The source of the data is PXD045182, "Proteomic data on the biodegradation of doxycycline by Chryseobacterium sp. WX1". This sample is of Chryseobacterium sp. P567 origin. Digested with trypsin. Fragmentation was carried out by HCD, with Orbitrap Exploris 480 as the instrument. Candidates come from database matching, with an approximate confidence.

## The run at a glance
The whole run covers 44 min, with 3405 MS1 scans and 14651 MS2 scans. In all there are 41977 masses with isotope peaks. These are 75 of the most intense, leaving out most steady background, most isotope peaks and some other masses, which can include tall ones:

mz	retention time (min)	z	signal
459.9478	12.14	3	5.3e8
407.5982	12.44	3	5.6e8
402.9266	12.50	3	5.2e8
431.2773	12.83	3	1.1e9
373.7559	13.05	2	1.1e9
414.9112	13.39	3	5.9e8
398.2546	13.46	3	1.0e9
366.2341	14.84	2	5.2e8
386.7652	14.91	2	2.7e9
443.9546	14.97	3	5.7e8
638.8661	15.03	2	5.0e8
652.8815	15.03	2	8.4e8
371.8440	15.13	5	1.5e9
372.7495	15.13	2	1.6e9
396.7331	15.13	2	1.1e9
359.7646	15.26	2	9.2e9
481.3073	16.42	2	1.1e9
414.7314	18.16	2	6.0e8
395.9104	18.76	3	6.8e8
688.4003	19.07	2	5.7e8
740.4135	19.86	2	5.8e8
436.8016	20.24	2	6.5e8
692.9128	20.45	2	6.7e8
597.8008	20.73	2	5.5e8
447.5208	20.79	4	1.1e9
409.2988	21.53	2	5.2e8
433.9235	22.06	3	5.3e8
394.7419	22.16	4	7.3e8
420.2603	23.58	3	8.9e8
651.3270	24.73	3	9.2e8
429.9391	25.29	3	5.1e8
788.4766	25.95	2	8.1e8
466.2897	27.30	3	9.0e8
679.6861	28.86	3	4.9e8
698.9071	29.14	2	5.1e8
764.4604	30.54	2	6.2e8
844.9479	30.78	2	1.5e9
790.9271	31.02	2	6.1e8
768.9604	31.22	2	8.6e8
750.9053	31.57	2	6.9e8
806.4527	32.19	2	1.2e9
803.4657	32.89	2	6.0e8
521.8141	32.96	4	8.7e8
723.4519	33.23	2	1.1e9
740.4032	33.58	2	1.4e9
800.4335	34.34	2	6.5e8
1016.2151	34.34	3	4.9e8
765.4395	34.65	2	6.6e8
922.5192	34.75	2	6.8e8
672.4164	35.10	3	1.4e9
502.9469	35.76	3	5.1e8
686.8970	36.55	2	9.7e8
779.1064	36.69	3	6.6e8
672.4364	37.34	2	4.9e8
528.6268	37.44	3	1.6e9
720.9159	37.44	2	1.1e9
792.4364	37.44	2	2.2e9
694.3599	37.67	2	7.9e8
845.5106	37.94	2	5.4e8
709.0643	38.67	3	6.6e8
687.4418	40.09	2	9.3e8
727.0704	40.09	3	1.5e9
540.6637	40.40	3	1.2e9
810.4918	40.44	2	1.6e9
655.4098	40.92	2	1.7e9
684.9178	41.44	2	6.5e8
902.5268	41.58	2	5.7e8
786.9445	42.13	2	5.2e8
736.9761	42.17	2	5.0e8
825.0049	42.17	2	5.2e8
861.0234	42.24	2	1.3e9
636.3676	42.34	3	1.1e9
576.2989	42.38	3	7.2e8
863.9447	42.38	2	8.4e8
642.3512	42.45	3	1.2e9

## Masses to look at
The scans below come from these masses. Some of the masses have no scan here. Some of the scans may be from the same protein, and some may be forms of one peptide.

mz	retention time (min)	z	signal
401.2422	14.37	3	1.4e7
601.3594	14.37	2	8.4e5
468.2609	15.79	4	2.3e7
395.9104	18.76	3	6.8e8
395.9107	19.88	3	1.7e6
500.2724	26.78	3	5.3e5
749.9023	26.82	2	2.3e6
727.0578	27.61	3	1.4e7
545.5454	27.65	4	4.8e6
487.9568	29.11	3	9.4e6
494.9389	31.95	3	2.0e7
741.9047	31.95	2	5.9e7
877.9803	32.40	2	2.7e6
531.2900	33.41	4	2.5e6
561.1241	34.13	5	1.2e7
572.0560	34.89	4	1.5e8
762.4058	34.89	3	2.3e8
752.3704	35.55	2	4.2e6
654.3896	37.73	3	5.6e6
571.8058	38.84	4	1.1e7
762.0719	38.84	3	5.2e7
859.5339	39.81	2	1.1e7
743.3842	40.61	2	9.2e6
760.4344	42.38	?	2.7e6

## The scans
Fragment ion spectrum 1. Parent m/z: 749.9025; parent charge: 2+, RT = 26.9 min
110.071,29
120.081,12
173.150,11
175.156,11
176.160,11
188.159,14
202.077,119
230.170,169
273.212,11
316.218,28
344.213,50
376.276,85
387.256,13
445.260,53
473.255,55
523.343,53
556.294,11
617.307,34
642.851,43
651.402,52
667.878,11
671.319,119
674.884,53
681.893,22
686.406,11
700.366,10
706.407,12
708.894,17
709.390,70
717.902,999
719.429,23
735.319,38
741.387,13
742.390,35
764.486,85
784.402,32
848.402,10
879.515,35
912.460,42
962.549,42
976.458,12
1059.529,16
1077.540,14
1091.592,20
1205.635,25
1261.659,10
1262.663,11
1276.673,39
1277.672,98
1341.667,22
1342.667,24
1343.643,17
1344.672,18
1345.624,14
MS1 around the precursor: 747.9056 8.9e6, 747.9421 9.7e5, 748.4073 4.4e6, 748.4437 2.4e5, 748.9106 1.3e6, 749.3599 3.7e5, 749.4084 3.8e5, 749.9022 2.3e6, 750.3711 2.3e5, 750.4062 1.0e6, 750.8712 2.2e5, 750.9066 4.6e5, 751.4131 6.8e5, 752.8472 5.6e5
Marked peaks: 376.276 y1+ | 523.343 y2+ | 651.402 y3+ | 764.486 y4+ | 879.515 y5+ | 344.213 b1+ | 473.255 b2+ | 735.319 b4+ | 848.402 b5+ | 976.458 b6+ | 962.549 y6-CH4SO+ | 1091.592 y7-CH4SO+ | 556.294 b3-CH4SO+ | 671.319 b4-CH4SO+ | 784.402 b5-CH4SO+ | 912.460 b6-CH4SO+ | 1059.529 b7-CH4SO+ | 316.218 a1+ | 445.260 a2+ | 717.902 precursor-CH4SO++ | 741.387 precursor-NH3++ | 120.081 imm(F) | 230.170 whole tag
What it could be:
1. (tmt)-NEM(ox)DIQFK(tmt) (confidence 99%)

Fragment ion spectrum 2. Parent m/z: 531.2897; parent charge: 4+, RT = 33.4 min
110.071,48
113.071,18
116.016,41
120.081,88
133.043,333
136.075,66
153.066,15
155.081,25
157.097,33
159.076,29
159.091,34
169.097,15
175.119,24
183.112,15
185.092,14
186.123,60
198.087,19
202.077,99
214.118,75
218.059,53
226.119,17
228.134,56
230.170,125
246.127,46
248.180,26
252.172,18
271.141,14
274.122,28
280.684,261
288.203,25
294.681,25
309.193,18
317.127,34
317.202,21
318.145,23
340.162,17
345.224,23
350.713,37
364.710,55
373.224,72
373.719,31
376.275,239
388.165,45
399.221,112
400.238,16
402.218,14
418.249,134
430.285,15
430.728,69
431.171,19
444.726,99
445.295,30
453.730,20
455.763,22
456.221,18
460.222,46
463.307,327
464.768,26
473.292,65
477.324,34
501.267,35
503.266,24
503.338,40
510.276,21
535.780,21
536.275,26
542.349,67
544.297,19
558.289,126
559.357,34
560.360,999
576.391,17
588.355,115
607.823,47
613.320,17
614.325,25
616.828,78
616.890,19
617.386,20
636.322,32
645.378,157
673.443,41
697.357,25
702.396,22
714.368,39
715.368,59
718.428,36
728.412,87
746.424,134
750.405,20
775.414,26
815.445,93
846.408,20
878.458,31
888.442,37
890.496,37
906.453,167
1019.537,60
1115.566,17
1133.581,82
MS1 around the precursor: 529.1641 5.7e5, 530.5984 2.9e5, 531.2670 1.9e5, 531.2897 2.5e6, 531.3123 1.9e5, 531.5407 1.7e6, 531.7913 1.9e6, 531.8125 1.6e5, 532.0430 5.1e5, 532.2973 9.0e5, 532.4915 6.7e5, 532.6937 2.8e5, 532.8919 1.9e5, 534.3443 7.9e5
Marked peaks: 376.275 y1+ | 463.307 y2+ | 560.360 y3+ | 280.684 y3++ | 673.443 y4+ | 890.496 y6+ | 317.202 b1+ | 418.249 b2+ | 588.355 b4+ | 645.378 b5+ | 746.424 b6+ | 906.453 b7+ | 1019.537 b8+ | 1133.581 b9+ | 445.295 y2-H2O+ | 542.349 y3-H2O+ | 400.238 b2-H2O+ | 728.412 b6-H2O+ | 888.442 b7-H2O+ | 1115.566 b9-H2O+ | 503.338 a3+ | 718.428 a6+ | 878.458 a7+ | 157.097 internal VG | 159.076 internal GT | 185.092 internal PS | 186.123 internal NV-CO | 214.118 internal NV | 218.059 internal GC(cam) | 228.134 internal LN | 246.127 internal C(cam)L-CO | 271.141 internal NVG | 274.122 internal C(cam)L | 317.127 internal VGC(cam) | 388.165 internal C(cam)LN | 431.171 internal NVGC(cam) | 133.043 imm(C(cam)) | 230.170 whole tag
What it could be:
1. (tmt)-STLGGTC(cam)LNVGC(cam)IPSK(tmt) (confidence 99%)

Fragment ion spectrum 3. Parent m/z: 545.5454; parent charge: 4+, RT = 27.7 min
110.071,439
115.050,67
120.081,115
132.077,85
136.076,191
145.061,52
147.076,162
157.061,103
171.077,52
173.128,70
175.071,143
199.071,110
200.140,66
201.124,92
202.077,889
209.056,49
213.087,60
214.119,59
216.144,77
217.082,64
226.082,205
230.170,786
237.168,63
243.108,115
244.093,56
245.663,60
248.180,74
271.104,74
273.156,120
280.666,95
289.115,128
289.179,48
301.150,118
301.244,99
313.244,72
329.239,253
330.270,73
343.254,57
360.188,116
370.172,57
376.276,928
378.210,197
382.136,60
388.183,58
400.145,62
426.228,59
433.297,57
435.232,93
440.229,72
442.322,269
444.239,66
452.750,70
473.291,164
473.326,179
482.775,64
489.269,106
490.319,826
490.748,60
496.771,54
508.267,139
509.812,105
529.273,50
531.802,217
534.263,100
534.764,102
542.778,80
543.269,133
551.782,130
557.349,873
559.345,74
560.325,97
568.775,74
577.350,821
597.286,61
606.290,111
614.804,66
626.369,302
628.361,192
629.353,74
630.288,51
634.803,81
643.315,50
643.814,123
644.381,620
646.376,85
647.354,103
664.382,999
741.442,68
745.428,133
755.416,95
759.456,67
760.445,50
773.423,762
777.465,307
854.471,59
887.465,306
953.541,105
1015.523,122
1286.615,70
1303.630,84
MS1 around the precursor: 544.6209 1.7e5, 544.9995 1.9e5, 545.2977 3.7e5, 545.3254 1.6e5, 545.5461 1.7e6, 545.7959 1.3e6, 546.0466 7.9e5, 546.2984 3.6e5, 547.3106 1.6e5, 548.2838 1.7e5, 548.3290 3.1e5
Marked peaks: 376.276 y1+ | 490.319 y2+ | 245.663 y2++ | 577.350 y3+ | 289.179 y3++ | 664.382 y4+ | 777.465 y5+ | 329.239 b1+ | 442.322 b2+ | 557.349 b3+ | 644.381 b4+ | 773.423 b5+ | 887.465 b6+ | 1015.523 b7+ | 1303.630 b11+ | 473.291 y2-NH3+ | 559.345 y3-H2O+ | 560.325 y3-NH3+ | 280.666 y3-NH3++ | 646.376 y4-H2O+ | 647.354 y4-NH3+ | 759.456 y5-H2O+ | 760.445 y5-NH3+ | 626.369 b4-H2O+ | 755.416 b5-H2O+ | 1286.615 b11-NH3+ | 301.244 a1+ | 745.428 a5+ | 115.050 internal GG | 145.061 internal SG | 147.076 internal SS-CO | 157.061 internal SS-H2O | 173.128 internal LS-CO | 175.071 internal SS | 199.071 internal SE-H2O | 201.124 internal LS | 214.119 internal GGV | 217.082 internal SE | 226.082 internal EN-H2O | 243.108 internal NQ | 244.093 internal EN | 271.104 internal SSN-H2O | 289.115 internal SSN | 301.150 internal SGGV | 230.170 whole tag
What it could be:
1. (tmt)-VLDSENQSSGGVLSSNK(tmt) (confidence 99%)

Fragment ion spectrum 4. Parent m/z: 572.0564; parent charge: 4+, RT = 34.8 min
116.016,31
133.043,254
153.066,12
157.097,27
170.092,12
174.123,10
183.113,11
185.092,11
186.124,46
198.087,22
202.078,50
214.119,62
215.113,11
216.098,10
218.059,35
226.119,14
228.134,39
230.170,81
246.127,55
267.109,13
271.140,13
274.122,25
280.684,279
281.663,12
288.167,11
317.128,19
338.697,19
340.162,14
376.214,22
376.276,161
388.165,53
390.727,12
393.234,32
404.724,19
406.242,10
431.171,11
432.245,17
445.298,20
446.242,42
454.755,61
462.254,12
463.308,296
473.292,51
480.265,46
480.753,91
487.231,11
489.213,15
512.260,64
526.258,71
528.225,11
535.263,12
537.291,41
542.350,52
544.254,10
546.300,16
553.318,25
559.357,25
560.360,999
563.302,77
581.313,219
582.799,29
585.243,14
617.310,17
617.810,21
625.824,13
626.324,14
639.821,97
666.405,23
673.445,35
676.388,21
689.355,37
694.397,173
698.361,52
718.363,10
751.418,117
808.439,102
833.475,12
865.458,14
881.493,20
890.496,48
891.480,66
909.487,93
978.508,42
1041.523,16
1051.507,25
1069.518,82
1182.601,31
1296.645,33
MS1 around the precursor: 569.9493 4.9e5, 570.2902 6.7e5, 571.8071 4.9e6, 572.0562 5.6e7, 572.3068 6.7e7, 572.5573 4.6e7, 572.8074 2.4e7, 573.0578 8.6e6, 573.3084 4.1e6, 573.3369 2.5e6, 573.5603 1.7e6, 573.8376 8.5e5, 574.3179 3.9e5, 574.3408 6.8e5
Compared with scan 2, the neutral mass is about 163.07 Da heavier. Recurring here: that scan's y1+, y2+, y3+, y3++, y4+ and y6+. Shifted by that mass: scan 2's b1+ to 480.265 (b2+ here), b2+ to 581.313 (b3+ here), b4+ to 751.418 (b5+ here), b5+ to 808.439 (b6+ here), b6+ to 909.487 (b7+ here).
Marked peaks: 376.276 y1+ | 463.308 y2+ | 560.360 y3+ | 280.684 y3++ | 673.445 y4+ | 833.475 y5+ | 890.496 y6+ | 393.234 b1+ | 480.265 b2+ | 581.313 b3+ | 694.397 b4+ | 751.418 b5+ | 808.439 b6+ | 909.487 b7+ | 1069.518 b8+ | 1182.601 b9+ | 1296.645 b10+ | 445.298 y2-H2O+ | 542.350 y3-H2O+ | 462.254 b2-H2O+ | 563.302 b3-H2O+ | 676.388 b4-H2O+ | 891.480 b7-H2O+ | 1051.507 b8-H2O+ | 553.318 a3+ | 666.405 a4+ | 881.493 a7+ | 1041.523 a8+ | 157.097 internal VG | 185.092 internal PS | 186.124 internal NV-CO | 198.087 internal GGT-H2O | 214.119 internal NV | 216.098 internal GGT | 218.059 internal GC(cam) | 228.134 internal LN | 246.127 internal C(cam)L-CO | 271.140 internal NVG | 274.122 internal C(cam)L | 317.128 internal VGC(cam) | 388.165 internal C(cam)LN | 431.171 internal NVGC(cam) | 487.231 internal C(cam)LNV | 489.213 internal TC(cam)LN | 133.043 imm(C(cam)) | 230.170 whole tag
What it could be:
1. (tmt)-YSTLGGTC(cam)LNVGC(cam)IPSK(tmt) (confidence 99%)

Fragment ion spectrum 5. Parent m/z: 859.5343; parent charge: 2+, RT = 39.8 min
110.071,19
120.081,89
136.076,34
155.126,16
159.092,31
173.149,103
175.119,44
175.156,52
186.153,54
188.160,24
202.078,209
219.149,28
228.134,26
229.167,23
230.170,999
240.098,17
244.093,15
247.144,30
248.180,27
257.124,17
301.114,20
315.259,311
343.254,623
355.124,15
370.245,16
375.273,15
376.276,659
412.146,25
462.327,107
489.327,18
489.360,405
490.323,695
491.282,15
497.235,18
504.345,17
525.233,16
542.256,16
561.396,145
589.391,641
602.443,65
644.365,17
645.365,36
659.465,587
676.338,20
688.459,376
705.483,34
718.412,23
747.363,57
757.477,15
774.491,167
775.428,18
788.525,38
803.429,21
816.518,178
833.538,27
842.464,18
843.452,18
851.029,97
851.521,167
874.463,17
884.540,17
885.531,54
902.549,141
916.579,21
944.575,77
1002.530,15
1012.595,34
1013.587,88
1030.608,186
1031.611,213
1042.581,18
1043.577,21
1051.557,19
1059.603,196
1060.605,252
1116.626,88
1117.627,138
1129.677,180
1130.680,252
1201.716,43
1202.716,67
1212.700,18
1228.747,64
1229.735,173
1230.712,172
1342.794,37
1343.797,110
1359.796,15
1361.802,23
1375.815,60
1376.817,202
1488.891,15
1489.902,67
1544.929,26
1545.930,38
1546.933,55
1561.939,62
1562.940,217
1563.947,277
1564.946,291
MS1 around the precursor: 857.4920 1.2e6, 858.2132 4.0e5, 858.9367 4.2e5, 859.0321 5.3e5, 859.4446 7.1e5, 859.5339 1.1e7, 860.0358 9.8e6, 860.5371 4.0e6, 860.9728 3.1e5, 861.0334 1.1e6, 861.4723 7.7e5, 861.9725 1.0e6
Marked peaks: 376.276 y1+ | 489.360 y2+ | 602.443 y3+ | 659.465 y4+ | 774.491 y5+ | 902.549 y6+ | 1030.608 y7+ | 1129.677 y8+ | 1228.747 y9+ | 1375.815 y10+ | 343.254 b1+ | 490.323 b2+ | 589.391 b3+ | 688.459 b4+ | 816.518 b5+ | 944.575 b6+ | 1059.603 b7+ | 1116.626 b8+ | 1342.794 b10+ | 885.531 y6-NH3+ | 1013.587 y7-NH3+ | 1042.581 b7-NH3+ | 315.259 a1+ | 462.327 a2+ | 561.396 a3+ | 788.525 a5+ | 916.579 a6+ | 1031.611 a7+ | 851.029 precursor-NH3++ | 219.149 internal FV-CO | 228.134 internal VQ | 244.093 internal QN(deam) | 247.144 internal FV | 257.124 internal QQ | 301.114 internal QN(deam)G | 120.081 imm(F) | 230.170 whole tag | 1043.577 b7-NH3+ isotope | 1060.605 b7+ isotope | 1130.680 y8+ isotope
What it could be:
1. (tmt)-LFVVQQN(deam)GIIK(tmt) (confidence 99%)

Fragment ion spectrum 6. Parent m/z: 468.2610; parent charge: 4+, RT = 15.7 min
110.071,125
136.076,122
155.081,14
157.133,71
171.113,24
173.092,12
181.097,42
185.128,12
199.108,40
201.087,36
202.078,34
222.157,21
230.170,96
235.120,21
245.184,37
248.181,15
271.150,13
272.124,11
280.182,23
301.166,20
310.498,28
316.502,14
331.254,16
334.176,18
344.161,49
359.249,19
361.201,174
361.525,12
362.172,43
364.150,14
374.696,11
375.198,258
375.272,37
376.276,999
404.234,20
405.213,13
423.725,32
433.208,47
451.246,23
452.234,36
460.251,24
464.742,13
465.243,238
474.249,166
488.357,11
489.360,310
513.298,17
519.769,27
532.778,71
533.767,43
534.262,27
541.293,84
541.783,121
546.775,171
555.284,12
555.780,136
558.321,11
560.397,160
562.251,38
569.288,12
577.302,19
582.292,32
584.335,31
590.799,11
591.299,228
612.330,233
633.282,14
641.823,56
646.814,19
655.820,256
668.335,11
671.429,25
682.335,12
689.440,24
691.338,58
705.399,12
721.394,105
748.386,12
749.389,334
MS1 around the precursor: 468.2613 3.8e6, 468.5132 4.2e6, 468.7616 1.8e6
Marked peaks: 376.276 y1+ | 489.360 y2+ | 245.184 y2++ | 560.397 y3+ | 689.440 y4+ | 404.234 b2+ | 541.293 b3+ | 271.150 b3++ | 612.330 b4+ | 749.389 b5+ | 375.198 b5++ | 423.725 b6++ | 474.249 b7++ | 316.502 b7+++ | 555.780 b8++ | 591.299 b9++ | 655.820 b10++ | 691.338 b11++ | 359.249 y1-NH3+ | 671.429 y4-H2O+ | 465.243 b7-H2O++ | 546.775 b8-H2O++ | 582.292 b9-H2O++ | 646.814 b10-H2O++ | 682.335 b11-H2O++ | 513.298 a3+ | 584.335 a4+ | 721.394 a5+ | 157.133 internal AI-CO | 171.113 internal PT-CO | 173.092 internal AE-CO | 181.097 internal PT-H2O | 185.128 internal AI | 199.108 internal PT | 201.087 internal AE | 235.120 internal HP | 272.124 internal AEA | 344.161 internal PTY-H2O | 362.172 internal PTY | 364.150 internal YAE | 433.208 internal PTYA | 562.251 internal PTYAE | 110.071 imm(H) | 136.076 imm(Y) | 230.170 whole tag
What it could be:
1. (tmt)-SSHAHPTYAEAIK(tmt) (confidence 99%)

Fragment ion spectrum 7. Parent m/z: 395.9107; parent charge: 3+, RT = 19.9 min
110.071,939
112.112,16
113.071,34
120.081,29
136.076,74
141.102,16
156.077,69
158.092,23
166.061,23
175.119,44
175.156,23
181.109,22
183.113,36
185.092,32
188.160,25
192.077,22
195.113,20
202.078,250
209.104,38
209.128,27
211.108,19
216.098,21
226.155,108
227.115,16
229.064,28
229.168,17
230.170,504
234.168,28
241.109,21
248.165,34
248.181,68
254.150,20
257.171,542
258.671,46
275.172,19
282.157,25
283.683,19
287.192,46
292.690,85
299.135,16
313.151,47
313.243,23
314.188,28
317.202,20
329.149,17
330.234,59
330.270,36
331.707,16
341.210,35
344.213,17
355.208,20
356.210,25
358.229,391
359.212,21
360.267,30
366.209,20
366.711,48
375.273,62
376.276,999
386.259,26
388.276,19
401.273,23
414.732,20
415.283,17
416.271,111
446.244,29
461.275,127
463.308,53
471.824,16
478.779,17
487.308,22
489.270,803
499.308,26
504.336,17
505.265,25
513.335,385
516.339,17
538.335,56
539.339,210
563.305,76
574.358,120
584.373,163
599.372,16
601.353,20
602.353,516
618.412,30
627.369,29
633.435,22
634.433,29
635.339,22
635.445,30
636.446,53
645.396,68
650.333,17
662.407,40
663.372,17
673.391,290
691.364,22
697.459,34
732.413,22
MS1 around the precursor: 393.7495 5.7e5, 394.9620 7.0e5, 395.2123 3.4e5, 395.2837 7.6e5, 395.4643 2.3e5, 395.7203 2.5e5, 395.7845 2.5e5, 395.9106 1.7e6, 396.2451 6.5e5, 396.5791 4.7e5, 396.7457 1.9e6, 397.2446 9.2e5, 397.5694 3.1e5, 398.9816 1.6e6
Marked peaks: 376.276 y1+ | 513.335 y2+ | 257.171 y2++ | 584.373 y3+ | 292.690 y3++ | 697.459 y4+ | 287.192 b1+ | 358.229 b2+ | 489.270 b3+ | 602.353 b4+ | 673.391 b5+ | 330.234 a2+ | 461.275 a3+ | 574.358 a4+ | 645.396 a5+ | 181.109 internal AH-CO | 209.104 internal AH | 110.071 imm(H) | 230.170 whole tag
What it could be:
1. (tmt)-GAMLAHK(tmt) (confidence 98%)

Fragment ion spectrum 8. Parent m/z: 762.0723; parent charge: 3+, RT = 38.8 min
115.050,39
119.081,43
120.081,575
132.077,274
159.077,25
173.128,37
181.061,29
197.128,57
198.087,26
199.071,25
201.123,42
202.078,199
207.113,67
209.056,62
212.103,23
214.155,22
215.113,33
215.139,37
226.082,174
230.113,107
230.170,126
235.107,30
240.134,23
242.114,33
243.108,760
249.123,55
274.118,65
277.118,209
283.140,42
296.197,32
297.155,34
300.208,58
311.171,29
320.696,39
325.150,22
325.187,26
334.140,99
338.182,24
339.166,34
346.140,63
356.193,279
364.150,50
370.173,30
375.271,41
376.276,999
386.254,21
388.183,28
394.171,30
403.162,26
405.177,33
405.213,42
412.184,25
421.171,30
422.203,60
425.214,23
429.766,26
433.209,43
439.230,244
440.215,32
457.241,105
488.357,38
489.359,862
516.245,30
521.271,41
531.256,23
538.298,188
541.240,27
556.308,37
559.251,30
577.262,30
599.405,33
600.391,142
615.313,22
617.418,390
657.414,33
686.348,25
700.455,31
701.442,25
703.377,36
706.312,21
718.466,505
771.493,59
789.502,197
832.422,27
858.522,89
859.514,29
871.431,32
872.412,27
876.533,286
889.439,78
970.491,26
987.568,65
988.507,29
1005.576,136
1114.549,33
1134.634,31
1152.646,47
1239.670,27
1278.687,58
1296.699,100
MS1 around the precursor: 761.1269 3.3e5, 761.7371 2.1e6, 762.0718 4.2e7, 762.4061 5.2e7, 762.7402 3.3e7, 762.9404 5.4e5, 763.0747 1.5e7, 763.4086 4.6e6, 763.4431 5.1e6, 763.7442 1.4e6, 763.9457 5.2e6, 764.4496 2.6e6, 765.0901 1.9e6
Marked peaks: 376.276 y1+ | 489.359 y2+ | 617.418 y3+ | 718.466 y4+ | 789.502 y5+ | 876.533 y6+ | 1005.576 y7+ | 1152.646 y8+ | 1239.670 y9+ | 1296.699 y10+ | 243.108 b2+ | 356.193 b3+ | 457.241 b4+ | 556.308 b5+ | 703.377 b6+ | 832.422 b7+ | 889.439 b8+ | 988.507 b9+ | 599.405 y3-H2O+ | 600.391 y3-NH3+ | 700.455 y4-H2O+ | 701.442 y4-NH3+ | 771.493 y5-H2O+ | 386.254 y5-H2O++ | 858.522 y6-H2O+ | 859.514 y6-NH3+ | 429.766 y6-H2O++ | 987.568 y7-H2O+ | 1134.634 y8-H2O+ | 1278.687 y10-H2O+ | 226.082 b2-NH3+ | 338.182 b3-H2O+ | 339.166 b3-NH3+ | 439.230 b4-H2O+ | 440.215 b4-NH3+ | 538.298 b5-H2O+ | 686.348 b6-NH3+ | 871.431 b8-H2O+ | 872.412 b8-NH3+ | 970.491 b9-H2O+ | 1114.549 b11-H2O+ | 215.113 a2+ | 159.077 internal SA | 173.128 internal TV-CO | 197.128 internal IT-H2O | 201.123 internal TV | 207.113 internal SF-CO | 212.103 internal TQ-H2O | 215.139 internal IT | 230.113 internal TQ | 235.107 internal SF | 249.123 internal FE-CO | 277.118 internal FE | 334.140 internal FEG | 346.140 internal SFE-H2O | 364.150 internal SFE | 388.183 internal SATQ | 421.171 internal GSFE | 433.209 internal VFEG | 120.081 imm(F) | 230.170 whole tag
What it could be:
1. NQITVFEGVGSFESATQIK(tmt) (confidence 99%)

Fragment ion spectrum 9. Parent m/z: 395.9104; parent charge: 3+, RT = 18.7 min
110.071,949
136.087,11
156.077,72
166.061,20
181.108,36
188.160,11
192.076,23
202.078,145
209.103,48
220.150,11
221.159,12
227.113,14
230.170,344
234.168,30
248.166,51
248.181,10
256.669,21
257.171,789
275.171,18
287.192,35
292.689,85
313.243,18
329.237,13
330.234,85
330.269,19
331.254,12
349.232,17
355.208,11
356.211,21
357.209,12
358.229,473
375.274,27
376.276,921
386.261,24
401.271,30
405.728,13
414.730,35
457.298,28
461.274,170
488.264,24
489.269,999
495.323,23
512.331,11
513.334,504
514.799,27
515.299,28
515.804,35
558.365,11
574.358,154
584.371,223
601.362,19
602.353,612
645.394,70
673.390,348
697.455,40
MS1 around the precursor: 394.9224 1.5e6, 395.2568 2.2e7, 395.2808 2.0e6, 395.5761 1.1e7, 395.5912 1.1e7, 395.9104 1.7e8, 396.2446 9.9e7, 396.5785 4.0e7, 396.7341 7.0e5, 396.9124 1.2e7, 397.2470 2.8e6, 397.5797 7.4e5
Same precursor as scan 7. Shared peaks include that scan's b4+, b5+, y1+, y2+, y2++, y3+, y3++ and y4+.
Marked peaks: 376.276 y1+ | 513.334 y2+ | 257.171 y2++ | 584.371 y3+ | 292.689 y3++ | 697.455 y4+ | 349.232 y4++ | 287.192 b1+ | 358.229 b2+ | 489.269 b3+ | 602.353 b4+ | 673.390 b5+ | 405.728 b6++ | 495.323 y2-H2O+ | 330.234 a2+ | 461.274 a3+ | 574.358 a4+ | 645.394 a5+ | 181.108 internal AH-CO | 209.103 internal AH | 110.071 imm(H) | 230.170 whole tag
What it could be:
1. (tmt)-GAMLAHK(tmt) (confidence 99%)

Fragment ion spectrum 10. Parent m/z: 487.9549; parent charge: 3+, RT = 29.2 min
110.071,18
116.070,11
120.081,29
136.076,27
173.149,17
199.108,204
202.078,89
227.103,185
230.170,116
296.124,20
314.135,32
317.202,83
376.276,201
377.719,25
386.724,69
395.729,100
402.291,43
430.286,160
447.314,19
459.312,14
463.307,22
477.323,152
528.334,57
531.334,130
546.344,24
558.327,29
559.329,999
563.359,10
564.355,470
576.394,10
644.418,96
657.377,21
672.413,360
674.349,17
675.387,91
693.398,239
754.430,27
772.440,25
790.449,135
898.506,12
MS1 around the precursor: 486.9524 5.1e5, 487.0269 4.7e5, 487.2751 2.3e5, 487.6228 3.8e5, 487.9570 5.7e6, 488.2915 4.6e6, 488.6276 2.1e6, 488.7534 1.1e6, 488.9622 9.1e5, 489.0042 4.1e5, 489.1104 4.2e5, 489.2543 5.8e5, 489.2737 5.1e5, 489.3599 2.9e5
Marked peaks: 376.276 y1+ | 477.323 y2+ | 564.355 y3+ | 693.398 y4+ | 790.449 y5+ | 395.729 y5++ | 317.202 b1+ | 430.286 b2+ | 559.329 b3+ | 672.413 b4+ | 898.506 b6+ | 459.312 y2-H2O+ | 546.344 y3-H2O+ | 675.387 y4-H2O+ | 772.440 y5-H2O+ | 386.724 y5-H2O++ | 402.291 a2+ | 531.334 a3+ | 644.418 a4+ | 199.108 internal PE-CO | 227.103 internal PE | 296.124 internal PES-H2O | 314.135 internal PES | 230.170 whole tag
What it could be:
1. (tmt)-SIEIPESTK(tmt) (confidence 99%)

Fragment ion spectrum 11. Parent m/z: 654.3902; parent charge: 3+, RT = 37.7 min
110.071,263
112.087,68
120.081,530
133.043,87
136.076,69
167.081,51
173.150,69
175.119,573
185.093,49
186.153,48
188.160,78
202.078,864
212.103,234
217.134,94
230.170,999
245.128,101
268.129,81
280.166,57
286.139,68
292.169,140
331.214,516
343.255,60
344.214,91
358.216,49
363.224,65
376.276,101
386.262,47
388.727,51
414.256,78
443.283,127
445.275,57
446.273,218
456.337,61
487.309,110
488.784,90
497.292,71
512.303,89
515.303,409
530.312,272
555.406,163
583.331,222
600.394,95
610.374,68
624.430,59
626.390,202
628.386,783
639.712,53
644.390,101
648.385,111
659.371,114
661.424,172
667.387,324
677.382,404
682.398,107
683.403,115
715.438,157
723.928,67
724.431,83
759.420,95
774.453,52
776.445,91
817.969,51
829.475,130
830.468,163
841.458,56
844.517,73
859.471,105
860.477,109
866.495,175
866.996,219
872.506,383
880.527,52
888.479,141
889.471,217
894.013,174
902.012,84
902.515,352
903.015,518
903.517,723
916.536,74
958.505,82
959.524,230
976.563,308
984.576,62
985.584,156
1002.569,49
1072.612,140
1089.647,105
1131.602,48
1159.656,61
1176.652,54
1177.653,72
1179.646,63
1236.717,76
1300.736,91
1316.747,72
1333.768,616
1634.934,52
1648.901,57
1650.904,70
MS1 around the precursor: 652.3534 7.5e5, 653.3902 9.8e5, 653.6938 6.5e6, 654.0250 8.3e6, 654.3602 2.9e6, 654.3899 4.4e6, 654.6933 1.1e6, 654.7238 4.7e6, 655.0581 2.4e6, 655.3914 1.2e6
Marked peaks: 175.119 y1+ | 661.424 y3+ | 331.214 y3++ | 776.445 y4+ | 388.727 y4++ | 976.563 y6+ | 488.784 y6++ | 1089.647 y7+ | 1236.717 y8+ | 1333.768 y9+ | 667.387 y9++ | 723.928 y10++ | 774.453 y11++ | 1634.934 y12+ | 817.969 y12++ | 414.256 b2+ | 515.303 b3+ | 628.386 b4+ | 872.506 b6+ | 985.584 b7+ | 1300.736 b10+ | 894.013 b12++ | 644.390 y3-NH3+ | 759.420 y4-NH3+ | 1316.747 y9-NH3+ | 497.292 b3-H2O+ | 610.374 b4-H2O+ | 386.262 a2+ | 487.309 a3+ | 600.394 a4+ | 844.517 a6+ | 648.385 precursor-H2O+++ | 217.134 internal PF-CO | 245.128 internal PF | 358.216 internal LPF | 112.087 imm(R-NH3) | 120.081 imm(F) | 230.170 whole tag | 724.431 y10++ isotope
What it could be:
1. (tmt)-PSTLPFISLDK(tmt)ER (confidence 99%)

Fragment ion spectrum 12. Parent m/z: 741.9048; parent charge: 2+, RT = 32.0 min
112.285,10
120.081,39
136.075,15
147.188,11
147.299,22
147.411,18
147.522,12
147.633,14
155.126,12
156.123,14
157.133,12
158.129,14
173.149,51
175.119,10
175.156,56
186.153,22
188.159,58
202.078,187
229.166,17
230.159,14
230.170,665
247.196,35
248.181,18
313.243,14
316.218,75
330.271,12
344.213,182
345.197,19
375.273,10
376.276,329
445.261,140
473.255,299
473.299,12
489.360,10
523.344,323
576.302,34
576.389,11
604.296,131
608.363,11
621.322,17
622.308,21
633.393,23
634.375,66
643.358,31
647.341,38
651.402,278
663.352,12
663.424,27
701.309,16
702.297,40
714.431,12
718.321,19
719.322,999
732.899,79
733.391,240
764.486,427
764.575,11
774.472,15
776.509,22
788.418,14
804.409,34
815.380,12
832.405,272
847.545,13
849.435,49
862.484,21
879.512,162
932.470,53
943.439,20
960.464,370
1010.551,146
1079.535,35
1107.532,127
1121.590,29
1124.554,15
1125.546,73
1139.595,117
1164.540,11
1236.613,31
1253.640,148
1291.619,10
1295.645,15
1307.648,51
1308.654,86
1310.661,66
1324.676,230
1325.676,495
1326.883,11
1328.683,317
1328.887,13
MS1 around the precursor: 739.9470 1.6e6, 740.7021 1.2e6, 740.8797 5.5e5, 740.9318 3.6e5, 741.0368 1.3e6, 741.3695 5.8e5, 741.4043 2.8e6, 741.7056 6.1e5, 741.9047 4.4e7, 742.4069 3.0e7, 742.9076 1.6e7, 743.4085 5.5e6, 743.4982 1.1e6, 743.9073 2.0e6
Compared with scan 1, the neutral mass is about 16.00 Da lighter. Shared peaks include that scan's b1+, b2+, y1+, y2+, y3+, y4+ and y5+. Shifted by that mass: scan 1's b4+ to 719.322, b5+ to 832.405, b6+ to 960.464.
Marked peaks: 376.276 y1+ | 523.344 y2+ | 651.402 y3+ | 764.486 y4+ | 879.512 y5+ | 1010.551 y6+ | 1139.595 y7+ | 344.213 b1+ | 473.255 b2+ | 604.296 b3+ | 719.322 b4+ | 832.405 b5+ | 960.464 b6+ | 1107.532 b7+ | 633.393 y3-H2O+ | 634.375 y3-NH3+ | 862.484 y5-NH3+ | 1121.590 y7-H2O+ | 701.309 b4-H2O+ | 702.297 b4-NH3+ | 815.380 b5-NH3+ | 943.439 b6-NH3+ | 316.218 a1+ | 445.261 a2+ | 576.302 a3+ | 804.409 a5+ | 932.470 a6+ | 1079.535 a7+ | 732.899 precursor-H2O++ | 733.391 precursor-NH3++ | 120.081 imm(F) | 230.170 whole tag
What it could be:
1. (tmt)-NEMDIQFK(tmt) (confidence 99%)

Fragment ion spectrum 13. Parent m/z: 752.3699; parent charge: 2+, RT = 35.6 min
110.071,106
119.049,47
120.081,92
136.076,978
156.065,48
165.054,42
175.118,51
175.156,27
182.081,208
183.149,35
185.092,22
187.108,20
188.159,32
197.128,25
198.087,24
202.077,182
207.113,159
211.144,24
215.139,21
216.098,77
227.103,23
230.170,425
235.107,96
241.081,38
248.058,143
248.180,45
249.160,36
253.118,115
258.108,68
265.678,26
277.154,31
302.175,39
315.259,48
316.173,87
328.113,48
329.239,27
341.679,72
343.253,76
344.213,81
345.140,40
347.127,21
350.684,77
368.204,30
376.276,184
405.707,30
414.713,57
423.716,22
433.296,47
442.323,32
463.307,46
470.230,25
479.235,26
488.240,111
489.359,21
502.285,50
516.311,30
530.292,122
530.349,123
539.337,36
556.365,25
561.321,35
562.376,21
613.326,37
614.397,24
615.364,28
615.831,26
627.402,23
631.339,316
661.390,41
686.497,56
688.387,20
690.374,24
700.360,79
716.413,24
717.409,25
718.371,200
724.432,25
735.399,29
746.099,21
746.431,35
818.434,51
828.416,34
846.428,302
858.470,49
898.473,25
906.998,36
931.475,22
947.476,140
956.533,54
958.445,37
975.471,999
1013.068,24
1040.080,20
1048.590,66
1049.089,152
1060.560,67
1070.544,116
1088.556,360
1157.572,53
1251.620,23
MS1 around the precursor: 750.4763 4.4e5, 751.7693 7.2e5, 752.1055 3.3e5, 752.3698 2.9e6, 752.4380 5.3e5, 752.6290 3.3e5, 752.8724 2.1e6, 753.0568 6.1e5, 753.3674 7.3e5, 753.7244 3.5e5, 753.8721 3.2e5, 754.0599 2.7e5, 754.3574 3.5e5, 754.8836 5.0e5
Marked peaks: 182.081 y1+ | 253.118 y2+ | 344.213 b1+ | 530.292 b2+ | 631.339 b3+ | 718.371 b4+ | 846.428 b5+ | 975.471 b6+ | 1088.556 b7+ | 1251.620 b8+ | 235.107 y2-H2O+ | 613.326 b3-H2O+ | 700.360 b4-H2O+ | 828.416 b5-H2O+ | 958.445 b6-NH3+ | 1070.544 b7-H2O+ | 690.374 a4+ | 818.434 a5+ | 947.476 a6+ | 1060.560 a7+ | 198.087 internal SQ-H2O | 216.098 internal SQ | 249.160 internal LY-CO | 258.108 internal QE | 277.154 internal LY | 345.140 internal SQE | 136.076 imm(Y) | 230.170 whole tag
What it could be:
1. (tmt)-NWTSQELYAY (confidence 99%)

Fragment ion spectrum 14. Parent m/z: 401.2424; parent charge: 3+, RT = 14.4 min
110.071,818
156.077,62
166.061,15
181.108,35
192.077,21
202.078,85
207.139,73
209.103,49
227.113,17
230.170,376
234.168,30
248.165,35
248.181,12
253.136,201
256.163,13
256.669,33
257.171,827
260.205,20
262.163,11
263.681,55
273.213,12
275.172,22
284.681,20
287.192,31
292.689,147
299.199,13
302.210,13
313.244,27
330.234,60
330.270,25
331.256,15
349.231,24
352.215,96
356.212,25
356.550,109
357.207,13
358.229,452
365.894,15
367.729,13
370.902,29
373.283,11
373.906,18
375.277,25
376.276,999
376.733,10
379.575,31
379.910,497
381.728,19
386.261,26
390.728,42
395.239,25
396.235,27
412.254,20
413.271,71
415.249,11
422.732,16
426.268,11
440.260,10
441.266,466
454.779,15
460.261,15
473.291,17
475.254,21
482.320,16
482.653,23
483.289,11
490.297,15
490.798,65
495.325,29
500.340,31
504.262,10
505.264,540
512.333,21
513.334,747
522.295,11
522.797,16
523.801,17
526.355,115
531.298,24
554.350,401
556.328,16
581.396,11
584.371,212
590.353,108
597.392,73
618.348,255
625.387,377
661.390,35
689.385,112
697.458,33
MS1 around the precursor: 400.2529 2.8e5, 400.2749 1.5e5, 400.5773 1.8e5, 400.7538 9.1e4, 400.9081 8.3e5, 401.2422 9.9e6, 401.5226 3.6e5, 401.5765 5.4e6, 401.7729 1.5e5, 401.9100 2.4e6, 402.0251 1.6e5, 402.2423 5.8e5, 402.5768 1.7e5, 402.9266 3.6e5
Compared with scan 7, this peptide measures about 16.00 Da heavier. Shared peaks include that scan's b1+, b2+, y1+, y2+, y2++, y3+, y3++ and y4+. Moved by the same mass: that scan's b3+ to 505.264, b4+ to 618.348, b5+ to 689.385.
Marked peaks: 376.276 y1+ | 513.334 y2+ | 257.171 y2++ | 584.371 y3+ | 292.689 y3++ | 697.458 y4+ | 349.231 y4++ | 287.192 b1+ | 358.229 b2+ | 505.264 b3+ | 618.348 b4+ | 689.385 b5+ | 495.325 y2-H2O+ | 441.266 b3-CH4SO+ | 554.350 b4-CH4SO+ | 625.387 b5-CH4SO+ | 330.234 a2+ | 590.353 a4+ | 661.390 a5+ | 379.910 precursor-CH4SO+++ | 395.239 precursor-H2O+++ | 181.108 internal AH-CO | 209.103 internal AH | 110.071 imm(H) | 230.170 whole tag
What it could be:
1. (tmt)-GAM(ox)LAHK(tmt) (confidence 99%)

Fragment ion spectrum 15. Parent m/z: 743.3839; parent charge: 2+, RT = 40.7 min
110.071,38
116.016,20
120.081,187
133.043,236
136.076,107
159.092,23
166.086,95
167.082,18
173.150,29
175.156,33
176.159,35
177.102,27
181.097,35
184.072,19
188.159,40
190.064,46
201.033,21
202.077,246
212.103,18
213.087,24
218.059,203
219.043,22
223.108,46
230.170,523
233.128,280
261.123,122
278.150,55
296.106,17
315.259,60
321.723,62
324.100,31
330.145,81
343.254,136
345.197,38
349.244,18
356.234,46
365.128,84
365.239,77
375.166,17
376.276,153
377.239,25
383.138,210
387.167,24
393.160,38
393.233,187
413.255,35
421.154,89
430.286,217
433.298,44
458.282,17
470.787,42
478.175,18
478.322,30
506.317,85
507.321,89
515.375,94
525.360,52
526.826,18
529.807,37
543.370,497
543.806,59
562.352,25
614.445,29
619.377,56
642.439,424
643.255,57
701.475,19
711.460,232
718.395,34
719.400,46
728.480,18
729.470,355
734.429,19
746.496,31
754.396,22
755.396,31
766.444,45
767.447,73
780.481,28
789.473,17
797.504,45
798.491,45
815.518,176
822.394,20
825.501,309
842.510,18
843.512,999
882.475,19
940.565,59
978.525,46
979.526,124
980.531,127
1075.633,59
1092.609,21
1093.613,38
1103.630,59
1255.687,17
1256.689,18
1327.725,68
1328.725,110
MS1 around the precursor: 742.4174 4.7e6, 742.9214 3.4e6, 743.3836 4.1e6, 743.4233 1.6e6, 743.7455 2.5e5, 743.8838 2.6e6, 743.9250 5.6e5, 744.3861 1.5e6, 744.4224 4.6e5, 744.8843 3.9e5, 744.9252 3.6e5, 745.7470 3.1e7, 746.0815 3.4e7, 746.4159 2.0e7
Marked peaks: 166.086 y1+ | 223.108 y2+ | 383.138 y3+ | 643.255 y5+ | 343.254 b1+ | 430.286 b2+ | 543.370 b3+ | 642.439 b4+ | 729.470 b5+ | 843.512 b6+ | 940.565 b7+ | 1103.630 b8+ | 365.128 y3-H2O+ | 525.360 b3-H2O+ | 711.460 b5-H2O+ | 825.501 b6-H2O+ | 315.259 a1+ | 515.375 a3+ | 614.445 a4+ | 701.475 a5+ | 815.518 a6+ | 1075.633 a8+ | 190.064 internal C(cam)G-CO | 212.103 internal NP | 218.059 internal C(cam)G | 233.128 internal PY-CO | 261.123 internal PY | 296.106 internal YC(cam)-CO | 324.100 internal YC(cam) | 375.166 internal NPY | 421.154 internal PYC(cam) | 478.175 internal PYC(cam)G | 120.081 imm(F) | 133.043 imm(C(cam)) | 136.076 imm(Y) | 230.170 whole tag
What it could be:
1. (tmt)-ISIVSNPYC(cam)GF (confidence 95%)

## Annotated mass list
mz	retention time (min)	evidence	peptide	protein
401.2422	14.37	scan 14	(tmt)-GAM(ox)LAHK(tmt)	lpdA
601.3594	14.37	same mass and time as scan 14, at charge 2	(tmt)-GAM(ox)LAHK(tmt)	lpdA
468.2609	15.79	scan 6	(tmt)-SSHAHPTYAEAIK(tmt)	lpdA
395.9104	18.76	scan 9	(tmt)-GAMLAHK(tmt)	lpdA
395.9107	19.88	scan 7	(tmt)-GAMLAHK(tmt)	lpdA
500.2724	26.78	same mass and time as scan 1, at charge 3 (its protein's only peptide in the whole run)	(tmt)-NEM(ox)DIQFK(tmt)	YceI family protein (A0A411DQM5) (rests on one peptide)
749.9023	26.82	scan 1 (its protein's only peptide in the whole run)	(tmt)-NEM(ox)DIQFK(tmt)	YceI family protein (A0A411DQM5) (rests on one peptide)
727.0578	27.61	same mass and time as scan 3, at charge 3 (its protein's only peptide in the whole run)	(tmt)-VLDSENQSSGGVLSSNK(tmt)	DUF3857 domain-containing protein (A0AAD0YUU5) (rests on one peptide)
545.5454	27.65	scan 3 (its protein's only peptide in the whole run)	(tmt)-VLDSENQSSGGVLSSNK(tmt)	DUF3857 domain-containing protein (A0AAD0YUU5) (rests on one peptide)
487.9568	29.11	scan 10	(tmt)-SIEIPESTK(tmt)	Siderophore-interacting protein (A0A411DLY3)
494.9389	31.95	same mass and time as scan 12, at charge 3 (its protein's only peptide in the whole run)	(tmt)-NEMDIQFK(tmt)	YceI family protein (A0A411DQM5) (rests on one peptide)
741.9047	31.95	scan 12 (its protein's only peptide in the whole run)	(tmt)-NEMDIQFK(tmt)	YceI family protein (A0A411DQM5) (rests on one peptide)
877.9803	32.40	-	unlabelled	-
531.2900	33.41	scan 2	(tmt)-STLGGTC(cam)LNVGC(cam)IPSK(tmt)	lpdA
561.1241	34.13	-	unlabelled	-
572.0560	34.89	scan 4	(tmt)-YSTLGGTC(cam)LNVGC(cam)IPSK(tmt)	lpdA
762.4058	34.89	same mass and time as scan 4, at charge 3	(tmt)-YSTLGGTC(cam)LNVGC(cam)IPSK(tmt)	lpdA
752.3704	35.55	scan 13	(tmt)-NWTSQELYAY	Siderophore-interacting protein (A0A411DLY3)
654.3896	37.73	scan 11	(tmt)-PSTLPFISLDK(tmt)ER	lpdA
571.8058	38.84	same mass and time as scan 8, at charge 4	NQITVFEGVGSFESATQIK(tmt)	lpdA
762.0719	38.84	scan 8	NQITVFEGVGSFESATQIK(tmt)	lpdA
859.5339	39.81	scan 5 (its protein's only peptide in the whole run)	(tmt)-LFVVQQN(deam)GIIK(tmt)	T9SS type A sorting domain-containing protein (A0A411DM95) (rests on one peptide)
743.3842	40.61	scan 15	(tmt)-ISIVSNPYC(cam)GF	ABC transporter permease (A0A411DSS9)
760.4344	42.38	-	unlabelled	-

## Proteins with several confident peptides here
- Scans 2, 4, 6, 7, 8, 9, 11 and 14: 6 peptides of Dihydrolipoyl dehydrogenase (lpdA, A0A411DQB5, Chryseobacterium indologenes). These scans cover residues 35-51, 106-124, 148-160, 317-323 and 441-453 of its 467 residues.
- Scans 10 and 13: 2 peptides of Siderophore-interacting protein (EU348_09345, A0A411DLY3, Chryseobacterium indologenes). These scans cover residues 206-214 and 237-246 of its 270 residues.